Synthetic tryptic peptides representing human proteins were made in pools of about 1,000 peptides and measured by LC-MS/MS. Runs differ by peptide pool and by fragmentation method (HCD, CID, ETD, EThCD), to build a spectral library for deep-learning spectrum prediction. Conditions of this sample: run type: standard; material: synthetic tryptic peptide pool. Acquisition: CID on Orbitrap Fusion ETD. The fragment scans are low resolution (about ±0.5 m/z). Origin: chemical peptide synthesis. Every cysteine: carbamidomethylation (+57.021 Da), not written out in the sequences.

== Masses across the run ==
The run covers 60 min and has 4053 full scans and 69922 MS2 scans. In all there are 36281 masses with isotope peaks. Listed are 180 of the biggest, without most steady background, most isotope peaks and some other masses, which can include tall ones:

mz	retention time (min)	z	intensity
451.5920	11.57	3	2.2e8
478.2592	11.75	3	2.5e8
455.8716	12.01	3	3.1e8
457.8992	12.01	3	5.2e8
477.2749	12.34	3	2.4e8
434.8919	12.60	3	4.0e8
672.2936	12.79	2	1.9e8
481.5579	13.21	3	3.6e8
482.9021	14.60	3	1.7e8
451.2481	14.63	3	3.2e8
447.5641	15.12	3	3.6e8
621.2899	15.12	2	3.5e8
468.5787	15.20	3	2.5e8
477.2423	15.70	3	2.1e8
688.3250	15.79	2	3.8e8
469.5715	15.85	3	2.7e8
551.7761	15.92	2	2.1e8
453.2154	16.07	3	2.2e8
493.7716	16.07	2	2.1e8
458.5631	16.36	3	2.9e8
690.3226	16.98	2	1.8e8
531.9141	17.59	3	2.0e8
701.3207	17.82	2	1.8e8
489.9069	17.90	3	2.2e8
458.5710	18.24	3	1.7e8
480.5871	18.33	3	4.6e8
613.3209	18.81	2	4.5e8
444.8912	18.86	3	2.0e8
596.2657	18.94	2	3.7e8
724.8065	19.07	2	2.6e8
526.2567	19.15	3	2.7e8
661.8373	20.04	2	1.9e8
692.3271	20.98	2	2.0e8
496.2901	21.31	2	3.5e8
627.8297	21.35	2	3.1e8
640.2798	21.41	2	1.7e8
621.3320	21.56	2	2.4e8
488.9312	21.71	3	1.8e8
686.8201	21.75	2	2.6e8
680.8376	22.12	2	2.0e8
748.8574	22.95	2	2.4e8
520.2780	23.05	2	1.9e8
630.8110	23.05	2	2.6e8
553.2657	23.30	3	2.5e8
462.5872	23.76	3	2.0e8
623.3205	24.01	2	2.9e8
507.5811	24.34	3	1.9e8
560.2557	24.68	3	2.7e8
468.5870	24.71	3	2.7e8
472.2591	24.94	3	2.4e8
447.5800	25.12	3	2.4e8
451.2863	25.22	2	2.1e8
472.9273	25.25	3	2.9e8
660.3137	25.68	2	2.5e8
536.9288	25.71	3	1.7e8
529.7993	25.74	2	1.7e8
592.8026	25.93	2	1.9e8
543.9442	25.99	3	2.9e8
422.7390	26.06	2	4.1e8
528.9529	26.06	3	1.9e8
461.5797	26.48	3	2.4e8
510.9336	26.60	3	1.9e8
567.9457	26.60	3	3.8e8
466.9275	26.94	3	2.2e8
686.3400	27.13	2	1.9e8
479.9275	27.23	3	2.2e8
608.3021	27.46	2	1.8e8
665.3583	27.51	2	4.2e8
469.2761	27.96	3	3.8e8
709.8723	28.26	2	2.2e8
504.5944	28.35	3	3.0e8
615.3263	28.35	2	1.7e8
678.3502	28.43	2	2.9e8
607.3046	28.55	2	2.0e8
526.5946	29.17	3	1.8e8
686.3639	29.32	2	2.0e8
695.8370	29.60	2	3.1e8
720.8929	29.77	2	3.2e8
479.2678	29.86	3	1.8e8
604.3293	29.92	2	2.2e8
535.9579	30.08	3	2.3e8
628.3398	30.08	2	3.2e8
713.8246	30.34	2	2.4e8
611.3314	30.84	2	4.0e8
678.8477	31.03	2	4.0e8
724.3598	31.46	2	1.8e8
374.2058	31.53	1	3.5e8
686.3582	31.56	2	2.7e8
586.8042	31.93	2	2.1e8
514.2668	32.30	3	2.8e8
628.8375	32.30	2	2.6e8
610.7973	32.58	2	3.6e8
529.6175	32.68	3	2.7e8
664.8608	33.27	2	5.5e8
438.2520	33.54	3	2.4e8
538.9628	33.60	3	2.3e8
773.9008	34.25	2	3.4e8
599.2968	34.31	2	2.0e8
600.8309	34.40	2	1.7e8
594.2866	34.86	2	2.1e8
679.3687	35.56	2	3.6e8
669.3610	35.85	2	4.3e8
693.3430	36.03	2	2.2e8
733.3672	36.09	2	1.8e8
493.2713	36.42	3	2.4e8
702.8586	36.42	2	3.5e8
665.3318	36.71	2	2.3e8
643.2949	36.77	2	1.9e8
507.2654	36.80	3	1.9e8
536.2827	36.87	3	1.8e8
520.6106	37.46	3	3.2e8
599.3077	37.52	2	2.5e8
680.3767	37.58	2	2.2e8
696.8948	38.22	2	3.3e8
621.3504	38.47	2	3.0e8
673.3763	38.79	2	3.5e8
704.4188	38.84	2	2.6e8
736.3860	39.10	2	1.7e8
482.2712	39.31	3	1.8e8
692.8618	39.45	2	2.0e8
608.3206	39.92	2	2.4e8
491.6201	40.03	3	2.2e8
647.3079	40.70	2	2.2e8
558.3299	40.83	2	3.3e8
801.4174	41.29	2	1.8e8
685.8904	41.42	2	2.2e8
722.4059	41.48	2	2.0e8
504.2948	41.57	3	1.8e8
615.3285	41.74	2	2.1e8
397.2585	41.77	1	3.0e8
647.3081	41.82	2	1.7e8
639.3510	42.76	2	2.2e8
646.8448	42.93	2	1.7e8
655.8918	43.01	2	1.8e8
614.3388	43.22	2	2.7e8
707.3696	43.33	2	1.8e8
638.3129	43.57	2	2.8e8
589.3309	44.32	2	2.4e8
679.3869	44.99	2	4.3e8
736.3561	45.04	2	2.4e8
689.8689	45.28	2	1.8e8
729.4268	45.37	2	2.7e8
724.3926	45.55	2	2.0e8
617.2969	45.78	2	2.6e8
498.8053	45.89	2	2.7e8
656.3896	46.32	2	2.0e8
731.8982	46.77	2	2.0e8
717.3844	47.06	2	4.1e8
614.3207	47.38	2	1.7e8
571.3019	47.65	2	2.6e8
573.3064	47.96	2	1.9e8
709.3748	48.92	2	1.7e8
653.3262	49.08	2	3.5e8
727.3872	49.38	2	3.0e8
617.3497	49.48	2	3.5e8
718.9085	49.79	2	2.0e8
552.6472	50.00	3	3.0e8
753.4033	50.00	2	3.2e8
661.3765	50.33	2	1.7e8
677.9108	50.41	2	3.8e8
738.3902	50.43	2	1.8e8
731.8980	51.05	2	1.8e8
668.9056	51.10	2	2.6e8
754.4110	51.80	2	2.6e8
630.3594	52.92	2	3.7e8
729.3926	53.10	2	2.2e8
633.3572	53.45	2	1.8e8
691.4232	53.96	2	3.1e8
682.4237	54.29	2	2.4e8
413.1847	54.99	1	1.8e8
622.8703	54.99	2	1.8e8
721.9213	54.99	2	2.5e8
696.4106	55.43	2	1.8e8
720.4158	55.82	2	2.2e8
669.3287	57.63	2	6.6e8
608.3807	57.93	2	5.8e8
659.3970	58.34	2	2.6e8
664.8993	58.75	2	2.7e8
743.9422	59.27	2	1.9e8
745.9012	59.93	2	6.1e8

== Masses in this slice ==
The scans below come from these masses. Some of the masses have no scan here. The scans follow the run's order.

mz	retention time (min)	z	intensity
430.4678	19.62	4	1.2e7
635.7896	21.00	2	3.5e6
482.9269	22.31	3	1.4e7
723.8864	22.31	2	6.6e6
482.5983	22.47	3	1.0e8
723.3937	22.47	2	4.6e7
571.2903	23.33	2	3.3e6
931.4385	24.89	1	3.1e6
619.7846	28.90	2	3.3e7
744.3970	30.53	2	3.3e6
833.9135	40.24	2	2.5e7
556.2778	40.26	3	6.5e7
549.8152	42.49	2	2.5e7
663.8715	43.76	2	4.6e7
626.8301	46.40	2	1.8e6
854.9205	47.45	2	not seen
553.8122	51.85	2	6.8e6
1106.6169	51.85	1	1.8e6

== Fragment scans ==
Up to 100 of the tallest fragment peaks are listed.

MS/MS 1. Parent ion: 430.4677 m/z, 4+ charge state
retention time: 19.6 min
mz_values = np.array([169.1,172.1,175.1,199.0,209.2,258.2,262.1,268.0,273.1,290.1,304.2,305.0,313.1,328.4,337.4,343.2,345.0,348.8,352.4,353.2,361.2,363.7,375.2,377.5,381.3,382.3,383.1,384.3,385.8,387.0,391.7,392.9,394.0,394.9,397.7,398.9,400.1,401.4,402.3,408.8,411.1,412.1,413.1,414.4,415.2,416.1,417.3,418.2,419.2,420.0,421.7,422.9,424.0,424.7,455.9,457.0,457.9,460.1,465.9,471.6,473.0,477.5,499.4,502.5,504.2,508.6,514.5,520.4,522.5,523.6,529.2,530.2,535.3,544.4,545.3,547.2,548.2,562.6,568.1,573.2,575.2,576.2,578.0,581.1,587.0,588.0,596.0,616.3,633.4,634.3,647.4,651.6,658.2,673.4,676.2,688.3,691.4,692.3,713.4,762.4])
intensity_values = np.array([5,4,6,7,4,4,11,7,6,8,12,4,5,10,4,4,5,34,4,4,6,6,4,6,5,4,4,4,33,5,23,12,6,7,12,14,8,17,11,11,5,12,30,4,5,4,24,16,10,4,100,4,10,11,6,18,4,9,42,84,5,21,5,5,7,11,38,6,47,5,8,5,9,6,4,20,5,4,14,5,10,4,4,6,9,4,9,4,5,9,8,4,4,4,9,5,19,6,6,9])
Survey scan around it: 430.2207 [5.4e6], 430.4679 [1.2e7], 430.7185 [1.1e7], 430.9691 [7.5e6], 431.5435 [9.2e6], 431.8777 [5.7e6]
Peak annotations:
- y2 +ER, 304.2
- y3 +L, 417.3
- y5 +QK, 673.4
- y6²⁺ +K, 401.4
- y7²⁺ +E, 465.9
- y8²⁺ +L, 522.5
- y8³⁺, 348.8
- y9²⁺ +E, 587.0
- b2 +CE, 290.1
- b4 +QE, 547.2
- b5 +E, 676.2
- b4+i, 548.2
Proposed peptides:
1. CEQEELEKQKLER (99%)

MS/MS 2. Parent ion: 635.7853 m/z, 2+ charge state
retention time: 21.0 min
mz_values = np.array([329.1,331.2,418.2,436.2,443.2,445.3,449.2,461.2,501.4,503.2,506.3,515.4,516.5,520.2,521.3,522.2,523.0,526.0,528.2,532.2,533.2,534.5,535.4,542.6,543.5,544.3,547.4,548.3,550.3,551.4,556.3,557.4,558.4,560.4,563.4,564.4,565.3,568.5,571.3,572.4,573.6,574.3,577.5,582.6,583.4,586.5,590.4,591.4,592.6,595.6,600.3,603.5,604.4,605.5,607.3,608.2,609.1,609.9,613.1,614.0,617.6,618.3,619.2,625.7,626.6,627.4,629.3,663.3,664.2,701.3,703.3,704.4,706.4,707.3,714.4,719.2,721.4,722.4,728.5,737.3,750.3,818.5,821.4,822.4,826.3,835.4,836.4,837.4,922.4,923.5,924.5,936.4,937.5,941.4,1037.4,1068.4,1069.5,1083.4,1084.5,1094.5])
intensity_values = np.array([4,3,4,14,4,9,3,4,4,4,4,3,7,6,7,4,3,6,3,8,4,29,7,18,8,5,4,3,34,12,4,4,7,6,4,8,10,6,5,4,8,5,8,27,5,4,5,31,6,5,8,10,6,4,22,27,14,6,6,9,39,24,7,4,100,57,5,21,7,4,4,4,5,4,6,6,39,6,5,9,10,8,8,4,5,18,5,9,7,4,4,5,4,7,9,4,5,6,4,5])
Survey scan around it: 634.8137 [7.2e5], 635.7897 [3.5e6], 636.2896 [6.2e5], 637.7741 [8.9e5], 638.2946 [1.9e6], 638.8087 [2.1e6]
Peak annotations:
- y5, 436.2
- y6 +N, 550.3
- y7 +L, 663.3
- y8 +Y, 826.3
- y9 +D, 941.4
- y10 +K, 1069.5
- b4, 445.3
- b5 +Y, 608.2
- b6 +L, 721.4
- b7 +N, 835.4
- b8 +S, 922.4
- b9 +D, 1037.4
- b10 +G, 1094.5
- b11²⁺ +S, 591.4
- y6-H2O, 532.2
- b7-NH3, 818.5
- parent-H2O²⁺, 626.6
- y6+i, 551.4
- b5+i, 609.1
- y7+i, 664.2
- b6+i, 722.4
- b7+i, 836.4
Proposed peptides:
1. SNKDYLNSDGSA (99%)

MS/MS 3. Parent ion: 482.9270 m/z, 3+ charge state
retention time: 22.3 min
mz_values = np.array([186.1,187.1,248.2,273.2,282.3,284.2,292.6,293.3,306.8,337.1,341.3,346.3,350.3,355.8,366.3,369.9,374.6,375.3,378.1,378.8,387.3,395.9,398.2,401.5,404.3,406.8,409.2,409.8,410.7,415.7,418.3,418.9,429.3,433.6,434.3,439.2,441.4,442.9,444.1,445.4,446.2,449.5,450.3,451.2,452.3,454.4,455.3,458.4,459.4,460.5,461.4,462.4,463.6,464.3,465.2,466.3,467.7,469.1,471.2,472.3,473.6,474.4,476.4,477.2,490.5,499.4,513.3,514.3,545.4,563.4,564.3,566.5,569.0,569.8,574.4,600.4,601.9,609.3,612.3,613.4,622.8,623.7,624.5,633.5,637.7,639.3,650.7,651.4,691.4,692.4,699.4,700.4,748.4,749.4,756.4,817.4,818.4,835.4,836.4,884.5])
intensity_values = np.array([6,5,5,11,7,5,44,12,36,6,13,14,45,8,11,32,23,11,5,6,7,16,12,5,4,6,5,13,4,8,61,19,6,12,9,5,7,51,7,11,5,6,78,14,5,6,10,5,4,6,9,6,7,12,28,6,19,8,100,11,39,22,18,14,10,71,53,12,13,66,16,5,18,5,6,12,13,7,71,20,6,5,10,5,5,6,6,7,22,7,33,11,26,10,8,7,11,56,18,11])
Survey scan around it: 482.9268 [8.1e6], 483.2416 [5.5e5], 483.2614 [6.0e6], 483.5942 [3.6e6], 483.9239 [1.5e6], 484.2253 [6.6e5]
Peak annotations:
- y2 +TK, 248.2
- y4 +N[+0.9840]S, 450.3
- y5 +L, 563.4
- y6 +Q, 691.4
- y6²⁺, 346.3
- y7 +G, 748.4
- y7²⁺, 374.6
- y8 +S, 835.4
- y8²⁺, 418.3
- y9²⁺ +V, 467.7
- b3 +RLQ, 398.2
- b4 +D, 513.3
- b5 +V, 612.3
- b5²⁺, 306.8
- b6 +S, 699.4
- b6²⁺, 350.3
- b7 +G, 756.4
- b7²⁺, 378.8
- b8 +Q, 884.5
- b8²⁺, 442.9
- b9²⁺ +L, 499.4
- b11²⁺ +N[+0.9840]S, 600.4
- y8-NH3, 818.4
- b6-H2O²⁺, 341.3
- b7-H2O²⁺, 369.9
- b9-H2O²⁺, 490.5
- y4+i, 451.2
- b4+i, 514.3
- y5+i, 564.3
- b5+i, 613.4
- y6+i, 692.4
- b6+i, 700.4
- y7+i, 749.4
- y8+i, 836.4
Proposed peptides:
1. RLQDVSGQLN[+0.9840]STK (95%)

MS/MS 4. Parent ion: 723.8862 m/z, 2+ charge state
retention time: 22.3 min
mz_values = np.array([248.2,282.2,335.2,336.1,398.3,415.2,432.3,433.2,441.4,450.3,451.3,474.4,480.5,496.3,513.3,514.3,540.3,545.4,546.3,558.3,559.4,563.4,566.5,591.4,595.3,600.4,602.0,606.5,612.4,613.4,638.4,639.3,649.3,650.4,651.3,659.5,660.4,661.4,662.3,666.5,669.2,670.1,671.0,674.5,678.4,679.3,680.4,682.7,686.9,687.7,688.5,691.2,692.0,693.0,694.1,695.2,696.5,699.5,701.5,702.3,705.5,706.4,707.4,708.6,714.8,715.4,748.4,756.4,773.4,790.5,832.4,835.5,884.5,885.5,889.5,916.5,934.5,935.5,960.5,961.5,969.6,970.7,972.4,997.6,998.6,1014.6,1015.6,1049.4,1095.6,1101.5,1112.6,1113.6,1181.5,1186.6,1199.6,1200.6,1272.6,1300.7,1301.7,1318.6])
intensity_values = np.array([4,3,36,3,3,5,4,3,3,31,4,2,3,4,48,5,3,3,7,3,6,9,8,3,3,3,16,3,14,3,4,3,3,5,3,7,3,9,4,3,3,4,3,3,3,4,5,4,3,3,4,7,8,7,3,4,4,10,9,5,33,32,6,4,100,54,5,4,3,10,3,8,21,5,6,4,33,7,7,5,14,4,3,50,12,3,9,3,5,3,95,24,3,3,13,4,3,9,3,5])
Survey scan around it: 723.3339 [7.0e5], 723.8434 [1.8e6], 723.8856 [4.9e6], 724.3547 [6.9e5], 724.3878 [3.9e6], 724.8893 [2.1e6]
The same neutral mass as scan 3, in a different charge state and at about the same time. Shared peaks include that scan's b6, b7, b8, y2, y4, y5, y7 and y8.
Peak annotations:
- y2 +TK, 248.2
- y3 +S, 335.2
- y4 +N[+0.9840], 450.3
- y5 +L, 563.4
- y7 +GQ, 748.4
- y8 +S, 835.5
- y9 +V, 934.5
- b3 +RLQ, 398.3
- b4 +D, 513.3
- b5 +V, 612.4
- b6 +S, 699.5
- b7 +G, 756.4
- b8 +Q, 884.5
- b9 +L, 997.6
- b10 +N[+0.9840], 1112.6
- b11 +S, 1199.6
- b12 +T, 1300.7
- y4-H2O, 432.3
- y5-H2O, 545.4
- y5-NH3, 546.3
- y9-H2O, 916.5
- b4-NH3, 496.3
- b5-NH3, 595.3
- b10-NH3, 1095.6
- b11-H2O, 1181.5
- a9, 969.6
- parent-H2O²⁺, 714.8
- y4+i, 451.3
- b4+i, 514.3
- b5+i, 613.4
- b8+i, 885.5
- y9+i, 935.5
- b9+i, 998.6
- b10+i, 1113.6
- b11+i, 1200.6
- b12+i, 1301.7
Proposed peptides:
1. RLQDVSGQLN[+0.9840]STK (99%)

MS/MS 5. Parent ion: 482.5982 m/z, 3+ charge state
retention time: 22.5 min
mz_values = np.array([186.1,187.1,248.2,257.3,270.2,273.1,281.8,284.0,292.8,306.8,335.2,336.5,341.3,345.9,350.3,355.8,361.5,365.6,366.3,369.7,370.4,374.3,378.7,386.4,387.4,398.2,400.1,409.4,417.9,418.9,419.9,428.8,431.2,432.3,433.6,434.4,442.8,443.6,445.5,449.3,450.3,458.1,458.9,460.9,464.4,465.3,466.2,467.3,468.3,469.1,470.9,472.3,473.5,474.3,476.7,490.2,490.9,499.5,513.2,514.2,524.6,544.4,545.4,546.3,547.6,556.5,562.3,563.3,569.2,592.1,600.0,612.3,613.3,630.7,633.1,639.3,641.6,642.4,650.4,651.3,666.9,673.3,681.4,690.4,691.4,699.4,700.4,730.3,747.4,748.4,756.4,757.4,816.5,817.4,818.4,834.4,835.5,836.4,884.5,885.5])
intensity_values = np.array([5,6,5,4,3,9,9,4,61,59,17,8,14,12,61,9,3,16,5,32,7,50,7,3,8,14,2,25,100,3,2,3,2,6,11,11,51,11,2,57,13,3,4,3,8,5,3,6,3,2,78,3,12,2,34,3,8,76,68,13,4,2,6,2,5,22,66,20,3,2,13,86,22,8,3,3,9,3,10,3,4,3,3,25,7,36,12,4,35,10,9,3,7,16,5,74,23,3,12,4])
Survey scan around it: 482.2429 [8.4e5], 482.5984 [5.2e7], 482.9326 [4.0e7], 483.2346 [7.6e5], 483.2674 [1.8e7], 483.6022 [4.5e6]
Against scan 4, this peptide measures about 0.99 Da lighter. Recurring here: that scan's b3, b4, b5, b6, b7, b8, y2 and y3.
Peak annotations:
- y2 +TK, 248.2
- y3 +S, 335.2
- y4 +N, 449.3
- y5 +L, 562.3
- y5²⁺, 281.8
- y6 +Q, 690.4
- y6²⁺, 345.9
- y7 +G, 747.4
- y7²⁺, 374.3
- y8 +S, 834.4
- y8²⁺, 417.9
- y9²⁺ +V, 467.3
- b2 +RL, 270.2
- b3 +Q, 398.2
- b4 +D, 513.2
- b5 +V, 612.3
- b5²⁺, 306.8
- b6 +S, 699.4
- b6²⁺, 350.3
- b7 +G, 756.4
- b7²⁺, 378.7
- b8 +Q, 884.5
- b8²⁺, 442.8
- b9²⁺ +L, 499.5
- b10²⁺ +N, 556.5
- b11²⁺ +S, 600.0
- b12²⁺ +T, 650.4
- y4-H2O, 431.2
- y8-NH3, 817.4
- b6-H2O²⁺, 341.3
- b7-H2O²⁺, 369.7
- parent-H2O³⁺, 476.7
- y4+i, 450.3
- b4+i, 514.2
- y5+i, 563.3
- b5+i, 613.3
- y6+i, 691.4
- b6+i, 700.4
- y7+i, 748.4
- b7+i, 757.4
- y8-NH3+i, 818.4
- y8+i, 835.5
- b8+i, 885.5
Proposed peptides:
1. RLQDVSGQLNSTK (99%)

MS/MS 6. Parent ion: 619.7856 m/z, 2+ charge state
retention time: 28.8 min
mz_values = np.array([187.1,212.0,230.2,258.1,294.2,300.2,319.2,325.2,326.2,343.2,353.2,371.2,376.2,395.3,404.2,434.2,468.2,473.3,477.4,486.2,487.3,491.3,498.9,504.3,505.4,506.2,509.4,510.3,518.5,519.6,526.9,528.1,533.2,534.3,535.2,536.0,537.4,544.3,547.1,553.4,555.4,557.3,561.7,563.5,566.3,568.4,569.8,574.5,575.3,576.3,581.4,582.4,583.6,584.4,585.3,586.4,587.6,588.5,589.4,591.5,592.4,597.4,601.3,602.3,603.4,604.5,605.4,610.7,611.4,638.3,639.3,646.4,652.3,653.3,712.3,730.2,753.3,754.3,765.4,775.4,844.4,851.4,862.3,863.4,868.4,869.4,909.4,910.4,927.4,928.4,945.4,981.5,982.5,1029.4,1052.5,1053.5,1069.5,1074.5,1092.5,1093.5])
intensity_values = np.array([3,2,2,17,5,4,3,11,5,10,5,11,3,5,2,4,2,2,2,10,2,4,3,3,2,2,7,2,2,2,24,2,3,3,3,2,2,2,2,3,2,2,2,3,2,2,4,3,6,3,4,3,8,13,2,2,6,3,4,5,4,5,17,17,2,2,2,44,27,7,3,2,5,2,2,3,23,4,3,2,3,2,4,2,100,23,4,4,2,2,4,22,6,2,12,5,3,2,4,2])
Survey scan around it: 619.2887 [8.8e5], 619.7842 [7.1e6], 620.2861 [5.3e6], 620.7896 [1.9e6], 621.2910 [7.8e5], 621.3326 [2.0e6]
Peak annotations:
- y2 +FK, 294.2
- y3 +T, 395.3
- y4 +N, 509.4
- y5 +E, 638.3
- y6 +D, 753.3
- y7 +D, 868.4
- y8 +L, 981.5
- y9 +A, 1052.5
- y9²⁺, 526.9
- y10²⁺ +D, 584.4
- b2 +AD, 187.1
- b3 +A, 258.1
- b4 +L, 371.2
- b5 +D, 486.2
- b6 +D, 601.3
- b7 +E, 730.2
- b8 +N, 844.4
- b9 +T, 945.4
- b10 +F, 1092.5
- b4-H2O, 353.2
- b5-H2O, 468.2
- b7-H2O, 712.3
- b9-H2O, 927.4
- b9-NH3, 928.4
- b10-H2O, 1074.5
- a3, 230.2
- a4, 343.2
- parent-H2O²⁺, 610.7
- b5+i, 487.3
- y4+i, 510.3
- y5+i, 639.3
- y6+i, 754.3
- y7+i, 869.4
- y8+i, 982.5
- y9+i, 1053.5
- b10+i, 1093.5
Proposed peptides:
1. ADALDDENTFK (99%)

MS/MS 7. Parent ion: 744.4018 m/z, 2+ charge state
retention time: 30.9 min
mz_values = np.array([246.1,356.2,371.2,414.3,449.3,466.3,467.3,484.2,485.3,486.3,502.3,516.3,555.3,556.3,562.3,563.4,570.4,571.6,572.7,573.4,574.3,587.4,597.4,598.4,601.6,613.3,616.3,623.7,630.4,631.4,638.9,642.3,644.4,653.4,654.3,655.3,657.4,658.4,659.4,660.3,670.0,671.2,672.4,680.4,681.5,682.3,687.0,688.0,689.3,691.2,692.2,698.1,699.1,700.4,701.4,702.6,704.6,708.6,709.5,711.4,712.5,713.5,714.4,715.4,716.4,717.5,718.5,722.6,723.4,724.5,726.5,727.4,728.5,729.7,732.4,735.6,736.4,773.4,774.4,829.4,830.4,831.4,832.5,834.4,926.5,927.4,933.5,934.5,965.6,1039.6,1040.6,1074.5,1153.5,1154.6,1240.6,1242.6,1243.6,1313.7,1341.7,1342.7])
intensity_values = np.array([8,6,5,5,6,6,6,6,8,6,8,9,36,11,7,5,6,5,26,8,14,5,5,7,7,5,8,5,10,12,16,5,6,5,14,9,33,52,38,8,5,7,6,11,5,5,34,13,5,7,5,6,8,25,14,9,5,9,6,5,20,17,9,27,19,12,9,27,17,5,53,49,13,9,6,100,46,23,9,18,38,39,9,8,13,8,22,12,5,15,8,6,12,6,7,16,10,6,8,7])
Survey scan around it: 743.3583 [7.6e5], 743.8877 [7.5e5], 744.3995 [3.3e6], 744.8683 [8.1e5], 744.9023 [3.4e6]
Peak annotations:
- y4, 449.3
- y5 +L, 562.3
- y8 +SGQ, 834.4
- y9 +V, 933.5
- y9²⁺, 467.3
- b4, 555.3
- b5 +V, 654.3
- b8 +SGQ, 926.5
- b9 +L, 1039.6
- b10 +N, 1153.5
- b11 +S, 1240.6
- b12 +T, 1341.7
- a12, 1313.7
- parent-H2O²⁺, 735.6
- b4+i, 556.3
- b8+i, 927.4
- y9+i, 934.5
- b9+i, 1040.6
- b10+i, 1154.6
- b12+i, 1342.7
Proposed peptides:
1. [+42.0106]-RLQDVSGQLNSTK (35%)

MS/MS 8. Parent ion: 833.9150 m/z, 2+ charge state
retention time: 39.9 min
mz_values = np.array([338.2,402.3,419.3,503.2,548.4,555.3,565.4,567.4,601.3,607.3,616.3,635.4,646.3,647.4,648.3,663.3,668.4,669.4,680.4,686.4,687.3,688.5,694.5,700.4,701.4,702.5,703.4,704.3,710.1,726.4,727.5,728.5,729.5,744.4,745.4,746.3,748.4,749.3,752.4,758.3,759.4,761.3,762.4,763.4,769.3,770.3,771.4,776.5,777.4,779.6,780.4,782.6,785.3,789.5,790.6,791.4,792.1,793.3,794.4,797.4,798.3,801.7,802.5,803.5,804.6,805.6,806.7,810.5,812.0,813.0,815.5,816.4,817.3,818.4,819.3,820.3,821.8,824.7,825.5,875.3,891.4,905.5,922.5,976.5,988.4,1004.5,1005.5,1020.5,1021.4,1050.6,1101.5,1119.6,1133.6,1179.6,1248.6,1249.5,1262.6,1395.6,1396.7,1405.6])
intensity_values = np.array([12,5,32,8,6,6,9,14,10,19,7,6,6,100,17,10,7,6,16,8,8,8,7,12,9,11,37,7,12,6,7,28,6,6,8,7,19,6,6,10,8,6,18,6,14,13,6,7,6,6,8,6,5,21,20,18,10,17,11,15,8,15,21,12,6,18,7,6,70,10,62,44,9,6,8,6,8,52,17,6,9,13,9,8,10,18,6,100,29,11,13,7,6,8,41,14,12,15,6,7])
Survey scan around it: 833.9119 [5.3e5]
Peak annotations:
- y3 +FPR, 419.3
- y4 +E, 548.4
- y5 +V, 647.4
- y6 +D, 762.4
- y7 +E, 891.4
- y8 +I, 1004.5
- y9 +E, 1133.6
- y9²⁺, 567.4
- y10 +E, 1262.6
- y11²⁺ +R, 710.1
- b5, 663.3
- b6 +I, 776.5
- b7 +E, 905.5
- b8 +D, 1020.5
- b9 +V, 1119.6
- b10 +E, 1248.6
- b11 +F, 1395.6
- y3-NH3, 402.3
- y6-H2O, 744.4
- b5-NH3, 646.3
- b6-H2O, 758.3
- b9-H2O, 1101.5
- a5, 635.4
- a6, 748.4
- parent-H2O²⁺, 824.7
- y5+i, 648.3
- y6+i, 763.4
- y8+i, 1005.5
- b8+i, 1021.4
- b10+i, 1249.5
- b11+i, 1396.7
Proposed peptides:
1. TFREEIEDVEFPR (99%)

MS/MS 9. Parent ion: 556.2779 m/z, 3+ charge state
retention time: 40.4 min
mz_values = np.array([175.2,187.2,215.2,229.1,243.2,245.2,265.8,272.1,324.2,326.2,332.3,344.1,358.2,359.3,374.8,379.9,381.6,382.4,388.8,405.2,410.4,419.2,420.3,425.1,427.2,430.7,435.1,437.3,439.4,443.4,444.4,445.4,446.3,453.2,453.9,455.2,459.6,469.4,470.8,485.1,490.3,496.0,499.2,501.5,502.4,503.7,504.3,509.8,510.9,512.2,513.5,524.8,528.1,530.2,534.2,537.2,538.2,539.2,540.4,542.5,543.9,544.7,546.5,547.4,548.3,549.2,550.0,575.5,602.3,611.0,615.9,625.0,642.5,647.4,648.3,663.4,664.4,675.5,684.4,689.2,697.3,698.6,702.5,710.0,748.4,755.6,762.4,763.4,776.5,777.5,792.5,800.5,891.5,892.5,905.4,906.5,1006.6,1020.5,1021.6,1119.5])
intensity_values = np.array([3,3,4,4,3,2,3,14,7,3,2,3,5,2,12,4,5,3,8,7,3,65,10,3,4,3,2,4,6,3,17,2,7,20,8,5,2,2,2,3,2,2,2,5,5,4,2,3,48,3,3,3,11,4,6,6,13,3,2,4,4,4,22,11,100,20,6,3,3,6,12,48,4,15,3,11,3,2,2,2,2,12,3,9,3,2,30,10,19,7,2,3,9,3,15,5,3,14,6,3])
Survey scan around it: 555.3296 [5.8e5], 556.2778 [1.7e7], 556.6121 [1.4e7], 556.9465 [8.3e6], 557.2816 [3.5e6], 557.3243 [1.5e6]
The same neutral mass as scan 8, at another charge. The peaks in common include scan 8's b8, b9, y3, y4, y5, y6, y7 and y11²⁺.
Peak annotations:
- y1 +R, 175.2
- y2 +P, 272.1
- y3 +F, 419.2
- y4 +E, 548.3
- y5 +V, 647.4
- y6 +D, 762.4
- y7 +E, 891.5
- y7²⁺, 446.3
- y11²⁺, 710.0
- b3 +TFR, 405.2
- b5 +EE, 663.4
- b6 +I, 776.5
- b6²⁺, 388.8
- b7 +E, 905.4
- b7²⁺, 453.2
- b8 +D, 1020.5
- b8²⁺, 510.9
- b9 +V, 1119.5
- b10²⁺ +E, 625.0
- b11²⁺ +F, 698.6
- b7-H2O²⁺, 444.4
- b10-H2O²⁺, 615.9
- y3+i, 420.3
- y4+i, 549.2
- y5+i, 648.3
- b5+i, 664.4
- y6+i, 763.4
- b6+i, 777.5
- y7+i, 892.5
- b7+i, 906.5
- b8+i, 1021.6
Proposed peptides:
1. TFREEIEDVEFPR (99%)

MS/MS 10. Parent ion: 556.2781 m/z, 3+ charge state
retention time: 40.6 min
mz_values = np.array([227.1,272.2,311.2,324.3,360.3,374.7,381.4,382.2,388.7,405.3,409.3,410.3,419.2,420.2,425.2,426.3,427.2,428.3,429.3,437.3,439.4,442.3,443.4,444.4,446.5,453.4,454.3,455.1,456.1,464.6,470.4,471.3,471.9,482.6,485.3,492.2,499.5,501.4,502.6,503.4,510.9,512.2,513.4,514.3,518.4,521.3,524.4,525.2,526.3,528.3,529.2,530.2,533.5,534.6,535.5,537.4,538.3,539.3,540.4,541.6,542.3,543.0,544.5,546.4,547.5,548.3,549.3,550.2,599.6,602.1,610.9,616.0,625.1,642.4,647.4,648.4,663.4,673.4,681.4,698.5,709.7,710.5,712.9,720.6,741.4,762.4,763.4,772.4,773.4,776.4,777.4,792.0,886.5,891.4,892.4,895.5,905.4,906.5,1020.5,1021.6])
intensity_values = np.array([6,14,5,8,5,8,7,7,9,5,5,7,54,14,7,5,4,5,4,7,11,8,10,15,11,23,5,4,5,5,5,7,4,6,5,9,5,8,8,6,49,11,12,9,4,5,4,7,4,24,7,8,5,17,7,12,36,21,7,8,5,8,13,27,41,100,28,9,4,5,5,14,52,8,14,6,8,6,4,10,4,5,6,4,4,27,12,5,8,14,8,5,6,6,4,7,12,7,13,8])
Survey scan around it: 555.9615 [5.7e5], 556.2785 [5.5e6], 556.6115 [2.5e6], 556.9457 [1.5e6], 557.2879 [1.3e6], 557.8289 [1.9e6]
The same precursor as scan 9 and at about the same time. The peaks in common include scan 9's b11²⁺, y2, y3, y4, y5, y6, y7 and y7²⁺.
Peak annotations:
- y2 +PR, 272.2
- y3 +F, 419.2
- y4 +E, 548.3
- y5 +V, 647.4
- y6 +D, 762.4
- y7 +E, 891.4
- y7²⁺, 446.5
- b3 +TFR, 405.3
- b5 +EE, 663.4
- b6 +I, 776.4
- b6²⁺, 388.7
- b7 +E, 905.4
- b7²⁺, 453.4
- b8 +D, 1020.5
- b8²⁺, 510.9
- b10²⁺ +VE, 625.1
- b11²⁺ +F, 698.5
- b7-H2O²⁺, 444.4
- b10-H2O²⁺, 616.0
- y3+i, 420.2
- y4+i, 549.3
- y5+i, 648.4
- y6+i, 763.4
- b6+i, 777.4
- b7+i, 906.5
- b8+i, 1021.6
Proposed peptides:
1. TFREEIEDVEFPR (99%)

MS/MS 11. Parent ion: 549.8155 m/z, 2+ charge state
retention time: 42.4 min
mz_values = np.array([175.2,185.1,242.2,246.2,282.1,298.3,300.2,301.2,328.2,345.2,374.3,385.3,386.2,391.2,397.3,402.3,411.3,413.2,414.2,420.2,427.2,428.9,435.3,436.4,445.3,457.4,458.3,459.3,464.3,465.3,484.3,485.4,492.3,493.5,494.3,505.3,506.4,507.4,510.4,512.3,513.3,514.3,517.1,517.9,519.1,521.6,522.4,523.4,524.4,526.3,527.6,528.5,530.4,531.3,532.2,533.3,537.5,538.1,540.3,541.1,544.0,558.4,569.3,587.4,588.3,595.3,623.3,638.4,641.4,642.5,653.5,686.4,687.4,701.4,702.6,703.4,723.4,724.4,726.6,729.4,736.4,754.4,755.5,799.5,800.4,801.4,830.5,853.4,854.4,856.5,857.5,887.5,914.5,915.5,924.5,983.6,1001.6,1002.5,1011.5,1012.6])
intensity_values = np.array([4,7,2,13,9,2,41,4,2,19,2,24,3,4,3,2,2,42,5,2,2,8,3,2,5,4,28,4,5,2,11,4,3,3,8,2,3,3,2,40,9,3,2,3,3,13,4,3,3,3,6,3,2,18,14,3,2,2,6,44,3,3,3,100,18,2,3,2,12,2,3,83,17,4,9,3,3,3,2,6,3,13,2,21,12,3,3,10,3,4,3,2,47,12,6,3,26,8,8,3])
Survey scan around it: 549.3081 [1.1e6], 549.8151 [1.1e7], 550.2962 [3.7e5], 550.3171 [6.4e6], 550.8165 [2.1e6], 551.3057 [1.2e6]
Peak annotations:
- y1 +R, 175.2
- y2 +A, 246.2
- y3 +V, 345.2
- y4 +L, 458.3
- y5 +E, 587.4
- y6 +V, 686.4
- y7 +L, 799.5
- y8 +D, 914.5
- y9 +S, 1001.6
- b2 +PS, 185.1
- b3 +D, 300.2
- b4 +L, 413.2
- b5 +V, 512.3
- b6 +E, 641.4
- b7 +L, 754.4
- b8 +V, 853.4
- b9 +A, 924.5
- y3-NH3, 328.2
- y5-H2O, 569.3
- y9-H2O, 983.6
- b3-H2O, 282.1
- b5-H2O, 494.3
- b6-H2O, 623.3
- b7-H2O, 736.4
- a4, 385.3
- a5, 484.3
- parent-H2O²⁺, 541.1
- b4+i, 414.2
- y4+i, 459.3
- b5+i, 513.3
- y5+i, 588.3
- b6+i, 642.5
- y6+i, 687.4
- b7+i, 755.5
- y7+i, 800.4
- b8+i, 854.4
- y8+i, 915.5
- y9+i, 1002.5
Proposed peptides:
1. PSDLVELVAR (99%)

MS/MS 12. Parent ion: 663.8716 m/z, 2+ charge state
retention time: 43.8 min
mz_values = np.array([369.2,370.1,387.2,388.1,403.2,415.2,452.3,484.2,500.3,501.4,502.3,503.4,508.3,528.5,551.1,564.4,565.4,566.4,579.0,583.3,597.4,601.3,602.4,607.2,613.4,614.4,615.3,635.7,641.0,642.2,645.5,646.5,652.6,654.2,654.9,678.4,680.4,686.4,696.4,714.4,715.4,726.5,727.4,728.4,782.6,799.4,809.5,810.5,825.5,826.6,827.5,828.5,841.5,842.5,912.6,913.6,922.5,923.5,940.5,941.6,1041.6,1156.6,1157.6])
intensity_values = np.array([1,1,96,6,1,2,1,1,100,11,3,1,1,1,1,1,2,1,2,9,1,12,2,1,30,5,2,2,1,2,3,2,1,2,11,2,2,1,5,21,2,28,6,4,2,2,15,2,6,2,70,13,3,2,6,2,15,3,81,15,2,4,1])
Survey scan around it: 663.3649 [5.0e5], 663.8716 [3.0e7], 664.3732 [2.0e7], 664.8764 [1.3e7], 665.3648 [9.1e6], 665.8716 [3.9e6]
Peak annotations:
- y3 +RPD, 387.2
- y4 +L, 500.3
- y5 +L, 613.4
- y6 +L, 726.5
- y7 +V, 825.5
- y10 +DES, 1156.6
- y10²⁺, 579.0
- b6, 601.3
- b7 +L, 714.4
- b8 +L, 827.5
- b9 +L, 940.5
- b6-H2O, 583.3
- b7-H2O, 696.4
- b8-H2O, 809.5
- b9-H2O, 922.5
- parent-H2O²⁺, 654.9
- y3+i, 388.1
- y4+i, 501.4
- b6+i, 602.4
- y5+i, 614.4
- b7+i, 715.4
- y6+i, 727.4
- b8-H2O+i, 810.5
- y7+i, 826.6
- b8+i, 828.5
- b9-H2O+i, 923.5
- b9+i, 941.6
- y10+i, 1157.6
Proposed peptides:
1. AVDESVLLLRPD (55%)
2. AVDESVLLLPRD (40%)
The peaks leave doubt about the order of one residue pair.

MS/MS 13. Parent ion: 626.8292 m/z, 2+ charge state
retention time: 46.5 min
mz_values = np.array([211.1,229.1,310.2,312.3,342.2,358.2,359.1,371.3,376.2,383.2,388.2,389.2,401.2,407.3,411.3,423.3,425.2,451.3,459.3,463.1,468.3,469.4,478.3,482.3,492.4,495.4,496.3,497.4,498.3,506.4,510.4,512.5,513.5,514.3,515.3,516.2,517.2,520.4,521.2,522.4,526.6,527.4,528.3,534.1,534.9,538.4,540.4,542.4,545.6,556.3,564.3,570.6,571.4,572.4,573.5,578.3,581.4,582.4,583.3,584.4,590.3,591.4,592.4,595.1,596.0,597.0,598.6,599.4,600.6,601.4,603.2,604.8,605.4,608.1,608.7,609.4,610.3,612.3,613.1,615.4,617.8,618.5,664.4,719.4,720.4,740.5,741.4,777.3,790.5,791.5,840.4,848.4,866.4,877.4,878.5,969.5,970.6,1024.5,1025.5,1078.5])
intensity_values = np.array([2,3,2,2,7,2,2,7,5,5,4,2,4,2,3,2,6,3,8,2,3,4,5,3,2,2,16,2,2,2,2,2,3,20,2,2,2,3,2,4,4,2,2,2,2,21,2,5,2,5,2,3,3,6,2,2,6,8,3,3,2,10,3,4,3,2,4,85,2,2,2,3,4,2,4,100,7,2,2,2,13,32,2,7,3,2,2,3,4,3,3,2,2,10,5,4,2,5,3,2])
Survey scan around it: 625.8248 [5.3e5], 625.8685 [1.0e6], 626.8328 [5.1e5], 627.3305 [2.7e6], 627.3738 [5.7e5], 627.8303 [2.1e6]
Peak annotations:
- y3 +NVR, 388.2
- y4 +A, 459.3
- y5 +L, 572.4
- y6 +F, 719.4
- y7 +A, 790.5
- y8 +S, 877.4
- y9 +F, 1024.5
- b2 +NN, 229.1
- b3 +F, 376.2
- b4 +S, 463.1
- b10, 1078.5
- y3-NH3, 371.3
- b2-H2O, 211.1
- b3-H2O, 358.2
- b3-NH3, 359.1
- b5-H2O, 516.2
- b5-NH3, 517.2
- b6-NH3, 664.4
- b8-NH3, 848.4
- parent-H2O²⁺, 617.8
- y5+i, 573.5
- y6+i, 720.4
- y8+i, 878.5
- y9+i, 1025.5
Proposed peptides:
1. NNFSAFLANVR (99%)

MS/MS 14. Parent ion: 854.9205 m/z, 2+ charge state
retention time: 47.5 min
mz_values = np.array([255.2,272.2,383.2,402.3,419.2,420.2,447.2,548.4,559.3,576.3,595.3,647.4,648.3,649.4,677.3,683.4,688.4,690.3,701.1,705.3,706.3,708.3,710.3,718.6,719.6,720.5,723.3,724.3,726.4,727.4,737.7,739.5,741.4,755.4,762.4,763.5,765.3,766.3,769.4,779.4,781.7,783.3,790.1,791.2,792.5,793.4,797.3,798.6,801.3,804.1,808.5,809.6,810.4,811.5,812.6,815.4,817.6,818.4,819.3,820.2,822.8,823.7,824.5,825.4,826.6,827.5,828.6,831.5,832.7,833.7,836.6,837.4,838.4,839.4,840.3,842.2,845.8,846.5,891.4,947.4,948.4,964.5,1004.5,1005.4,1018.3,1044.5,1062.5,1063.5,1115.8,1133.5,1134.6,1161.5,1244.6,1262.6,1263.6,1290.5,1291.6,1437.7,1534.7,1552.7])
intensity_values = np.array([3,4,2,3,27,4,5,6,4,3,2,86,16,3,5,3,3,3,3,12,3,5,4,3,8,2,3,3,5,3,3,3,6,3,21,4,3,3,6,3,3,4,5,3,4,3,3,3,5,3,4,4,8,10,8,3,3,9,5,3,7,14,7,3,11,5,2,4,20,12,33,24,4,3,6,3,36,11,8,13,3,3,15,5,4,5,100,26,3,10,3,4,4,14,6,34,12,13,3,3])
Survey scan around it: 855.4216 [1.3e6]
Compared with scan 8, the neutral mass is about 42.01 Da heavier. The peaks in common include scan 8's y5, y6, y7, y8, y9 and y10. Shifted by that mass: that scan's b5 to 705.3, b6 to 818.4, b7 to 947.4, b8 to 1062.5, b9 to 1161.5.
Peak annotations:
- y2 +PR, 272.2
- y5 +VEF, 647.4
- y6 +D, 762.4
- y7 +E, 891.4
- y8 +I, 1004.5
- y9 +E, 1133.5
- y10 +E, 1262.6
- y12²⁺ +FR, 783.3
- b3 +[+42.0106]-TFR, 447.2
- b4 +E, 576.3
- b5 +E, 705.3
- b6 +I, 818.4
- b7 +E, 947.4
- b8 +D, 1062.5
- b9 +V, 1161.5
- b10 +E, 1290.5
- b11 +F, 1437.7
- b12 +P, 1534.7
- y2-NH3, 255.2
- y10-H2O, 1244.6
- b4-NH3, 559.3
- b5-NH3, 688.4
- b6-NH3, 801.3
- b8-H2O, 1044.5
- a5, 677.3
- y3 or a3, 419.2
- parent-H2O²⁺, 845.8
- y5+i, 648.3
- b5+i, 706.3
- y6+i, 763.5
- b6+i, 819.3
- b7+i, 948.4
- y8+i, 1005.4
- b8+i, 1063.5
- y9+i, 1134.6
- y10+i, 1263.6
- b10+i, 1291.6
Proposed peptides:
1. [+42.0106]-TFREEIEDVEFPR (85%)

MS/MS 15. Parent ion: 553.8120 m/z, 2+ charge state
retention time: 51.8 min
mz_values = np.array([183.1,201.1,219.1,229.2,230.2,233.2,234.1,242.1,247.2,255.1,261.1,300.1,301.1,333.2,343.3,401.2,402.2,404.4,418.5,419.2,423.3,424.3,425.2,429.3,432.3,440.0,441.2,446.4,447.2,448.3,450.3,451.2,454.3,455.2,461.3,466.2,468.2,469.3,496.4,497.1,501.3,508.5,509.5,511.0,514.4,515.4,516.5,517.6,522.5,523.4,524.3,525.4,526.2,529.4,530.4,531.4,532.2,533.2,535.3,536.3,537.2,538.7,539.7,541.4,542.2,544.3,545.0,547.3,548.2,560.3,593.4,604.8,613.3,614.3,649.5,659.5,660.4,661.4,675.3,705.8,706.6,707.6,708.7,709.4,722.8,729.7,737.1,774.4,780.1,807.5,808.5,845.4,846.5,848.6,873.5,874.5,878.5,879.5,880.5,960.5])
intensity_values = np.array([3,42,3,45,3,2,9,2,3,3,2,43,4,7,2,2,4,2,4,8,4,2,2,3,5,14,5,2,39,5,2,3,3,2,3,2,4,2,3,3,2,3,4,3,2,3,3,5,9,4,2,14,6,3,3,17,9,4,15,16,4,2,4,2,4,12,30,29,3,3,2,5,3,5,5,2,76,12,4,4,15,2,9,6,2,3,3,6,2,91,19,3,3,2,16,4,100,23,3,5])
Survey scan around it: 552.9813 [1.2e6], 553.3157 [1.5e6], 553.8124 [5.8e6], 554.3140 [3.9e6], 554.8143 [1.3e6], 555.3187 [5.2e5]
Peak annotations:
- y2 +SK, 234.1
- y3 +V, 333.2
- y4 +V, 432.3
- y5 +D, 547.3
- y6 +L, 660.4
- y7 +F, 807.5
- y8 +A, 878.5
- y8²⁺, 440.0
- b2 +DL, 229.2
- b3 +A, 300.1
- b4 +F, 447.2
- b5 +L, 560.3
- b6 +D, 675.3
- b7 +V, 774.4
- b8 +V, 873.5
- b9 +S, 960.5
- b4-H2O, 429.3
- a2, 201.1
- a4, 419.2
- parent-H2O²⁺, 545.0
- b4+i, 448.3
- y5+i, 548.2
- y6+i, 661.4
- y7+i, 808.5
- b8+i, 874.5
- y8+i, 879.5
Proposed peptides:
1. DLAFLDVVSK (99%)

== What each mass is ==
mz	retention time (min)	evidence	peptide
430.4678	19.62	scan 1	CEQEELEKQKLER
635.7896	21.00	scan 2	SNKDYLNSDGSA
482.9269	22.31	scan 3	RLQDVSGQLN[+0.9840]STK
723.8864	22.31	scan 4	RLQDVSGQLN[+0.9840]STK
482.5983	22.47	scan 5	RLQDVSGQLNSTK
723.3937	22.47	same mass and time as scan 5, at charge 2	RLQDVSGQLNSTK
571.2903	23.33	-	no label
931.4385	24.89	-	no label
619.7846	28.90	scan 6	ADALDDENTFK
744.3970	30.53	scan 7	[+42.0106]-RLQDVSGQLNSTK (only a guess)
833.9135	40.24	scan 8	TFREEIEDVEFPR
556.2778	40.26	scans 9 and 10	TFREEIEDVEFPR
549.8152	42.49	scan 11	PSDLVELVAR
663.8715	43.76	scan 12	AVDESVLLLRPD (uncertain)
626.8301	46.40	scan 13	NNFSAFLANVR
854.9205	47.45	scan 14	[+42.0106]-TFREEIEDVEFPR
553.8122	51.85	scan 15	DLAFLDVVSK
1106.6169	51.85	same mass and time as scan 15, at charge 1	DLAFLDVVSK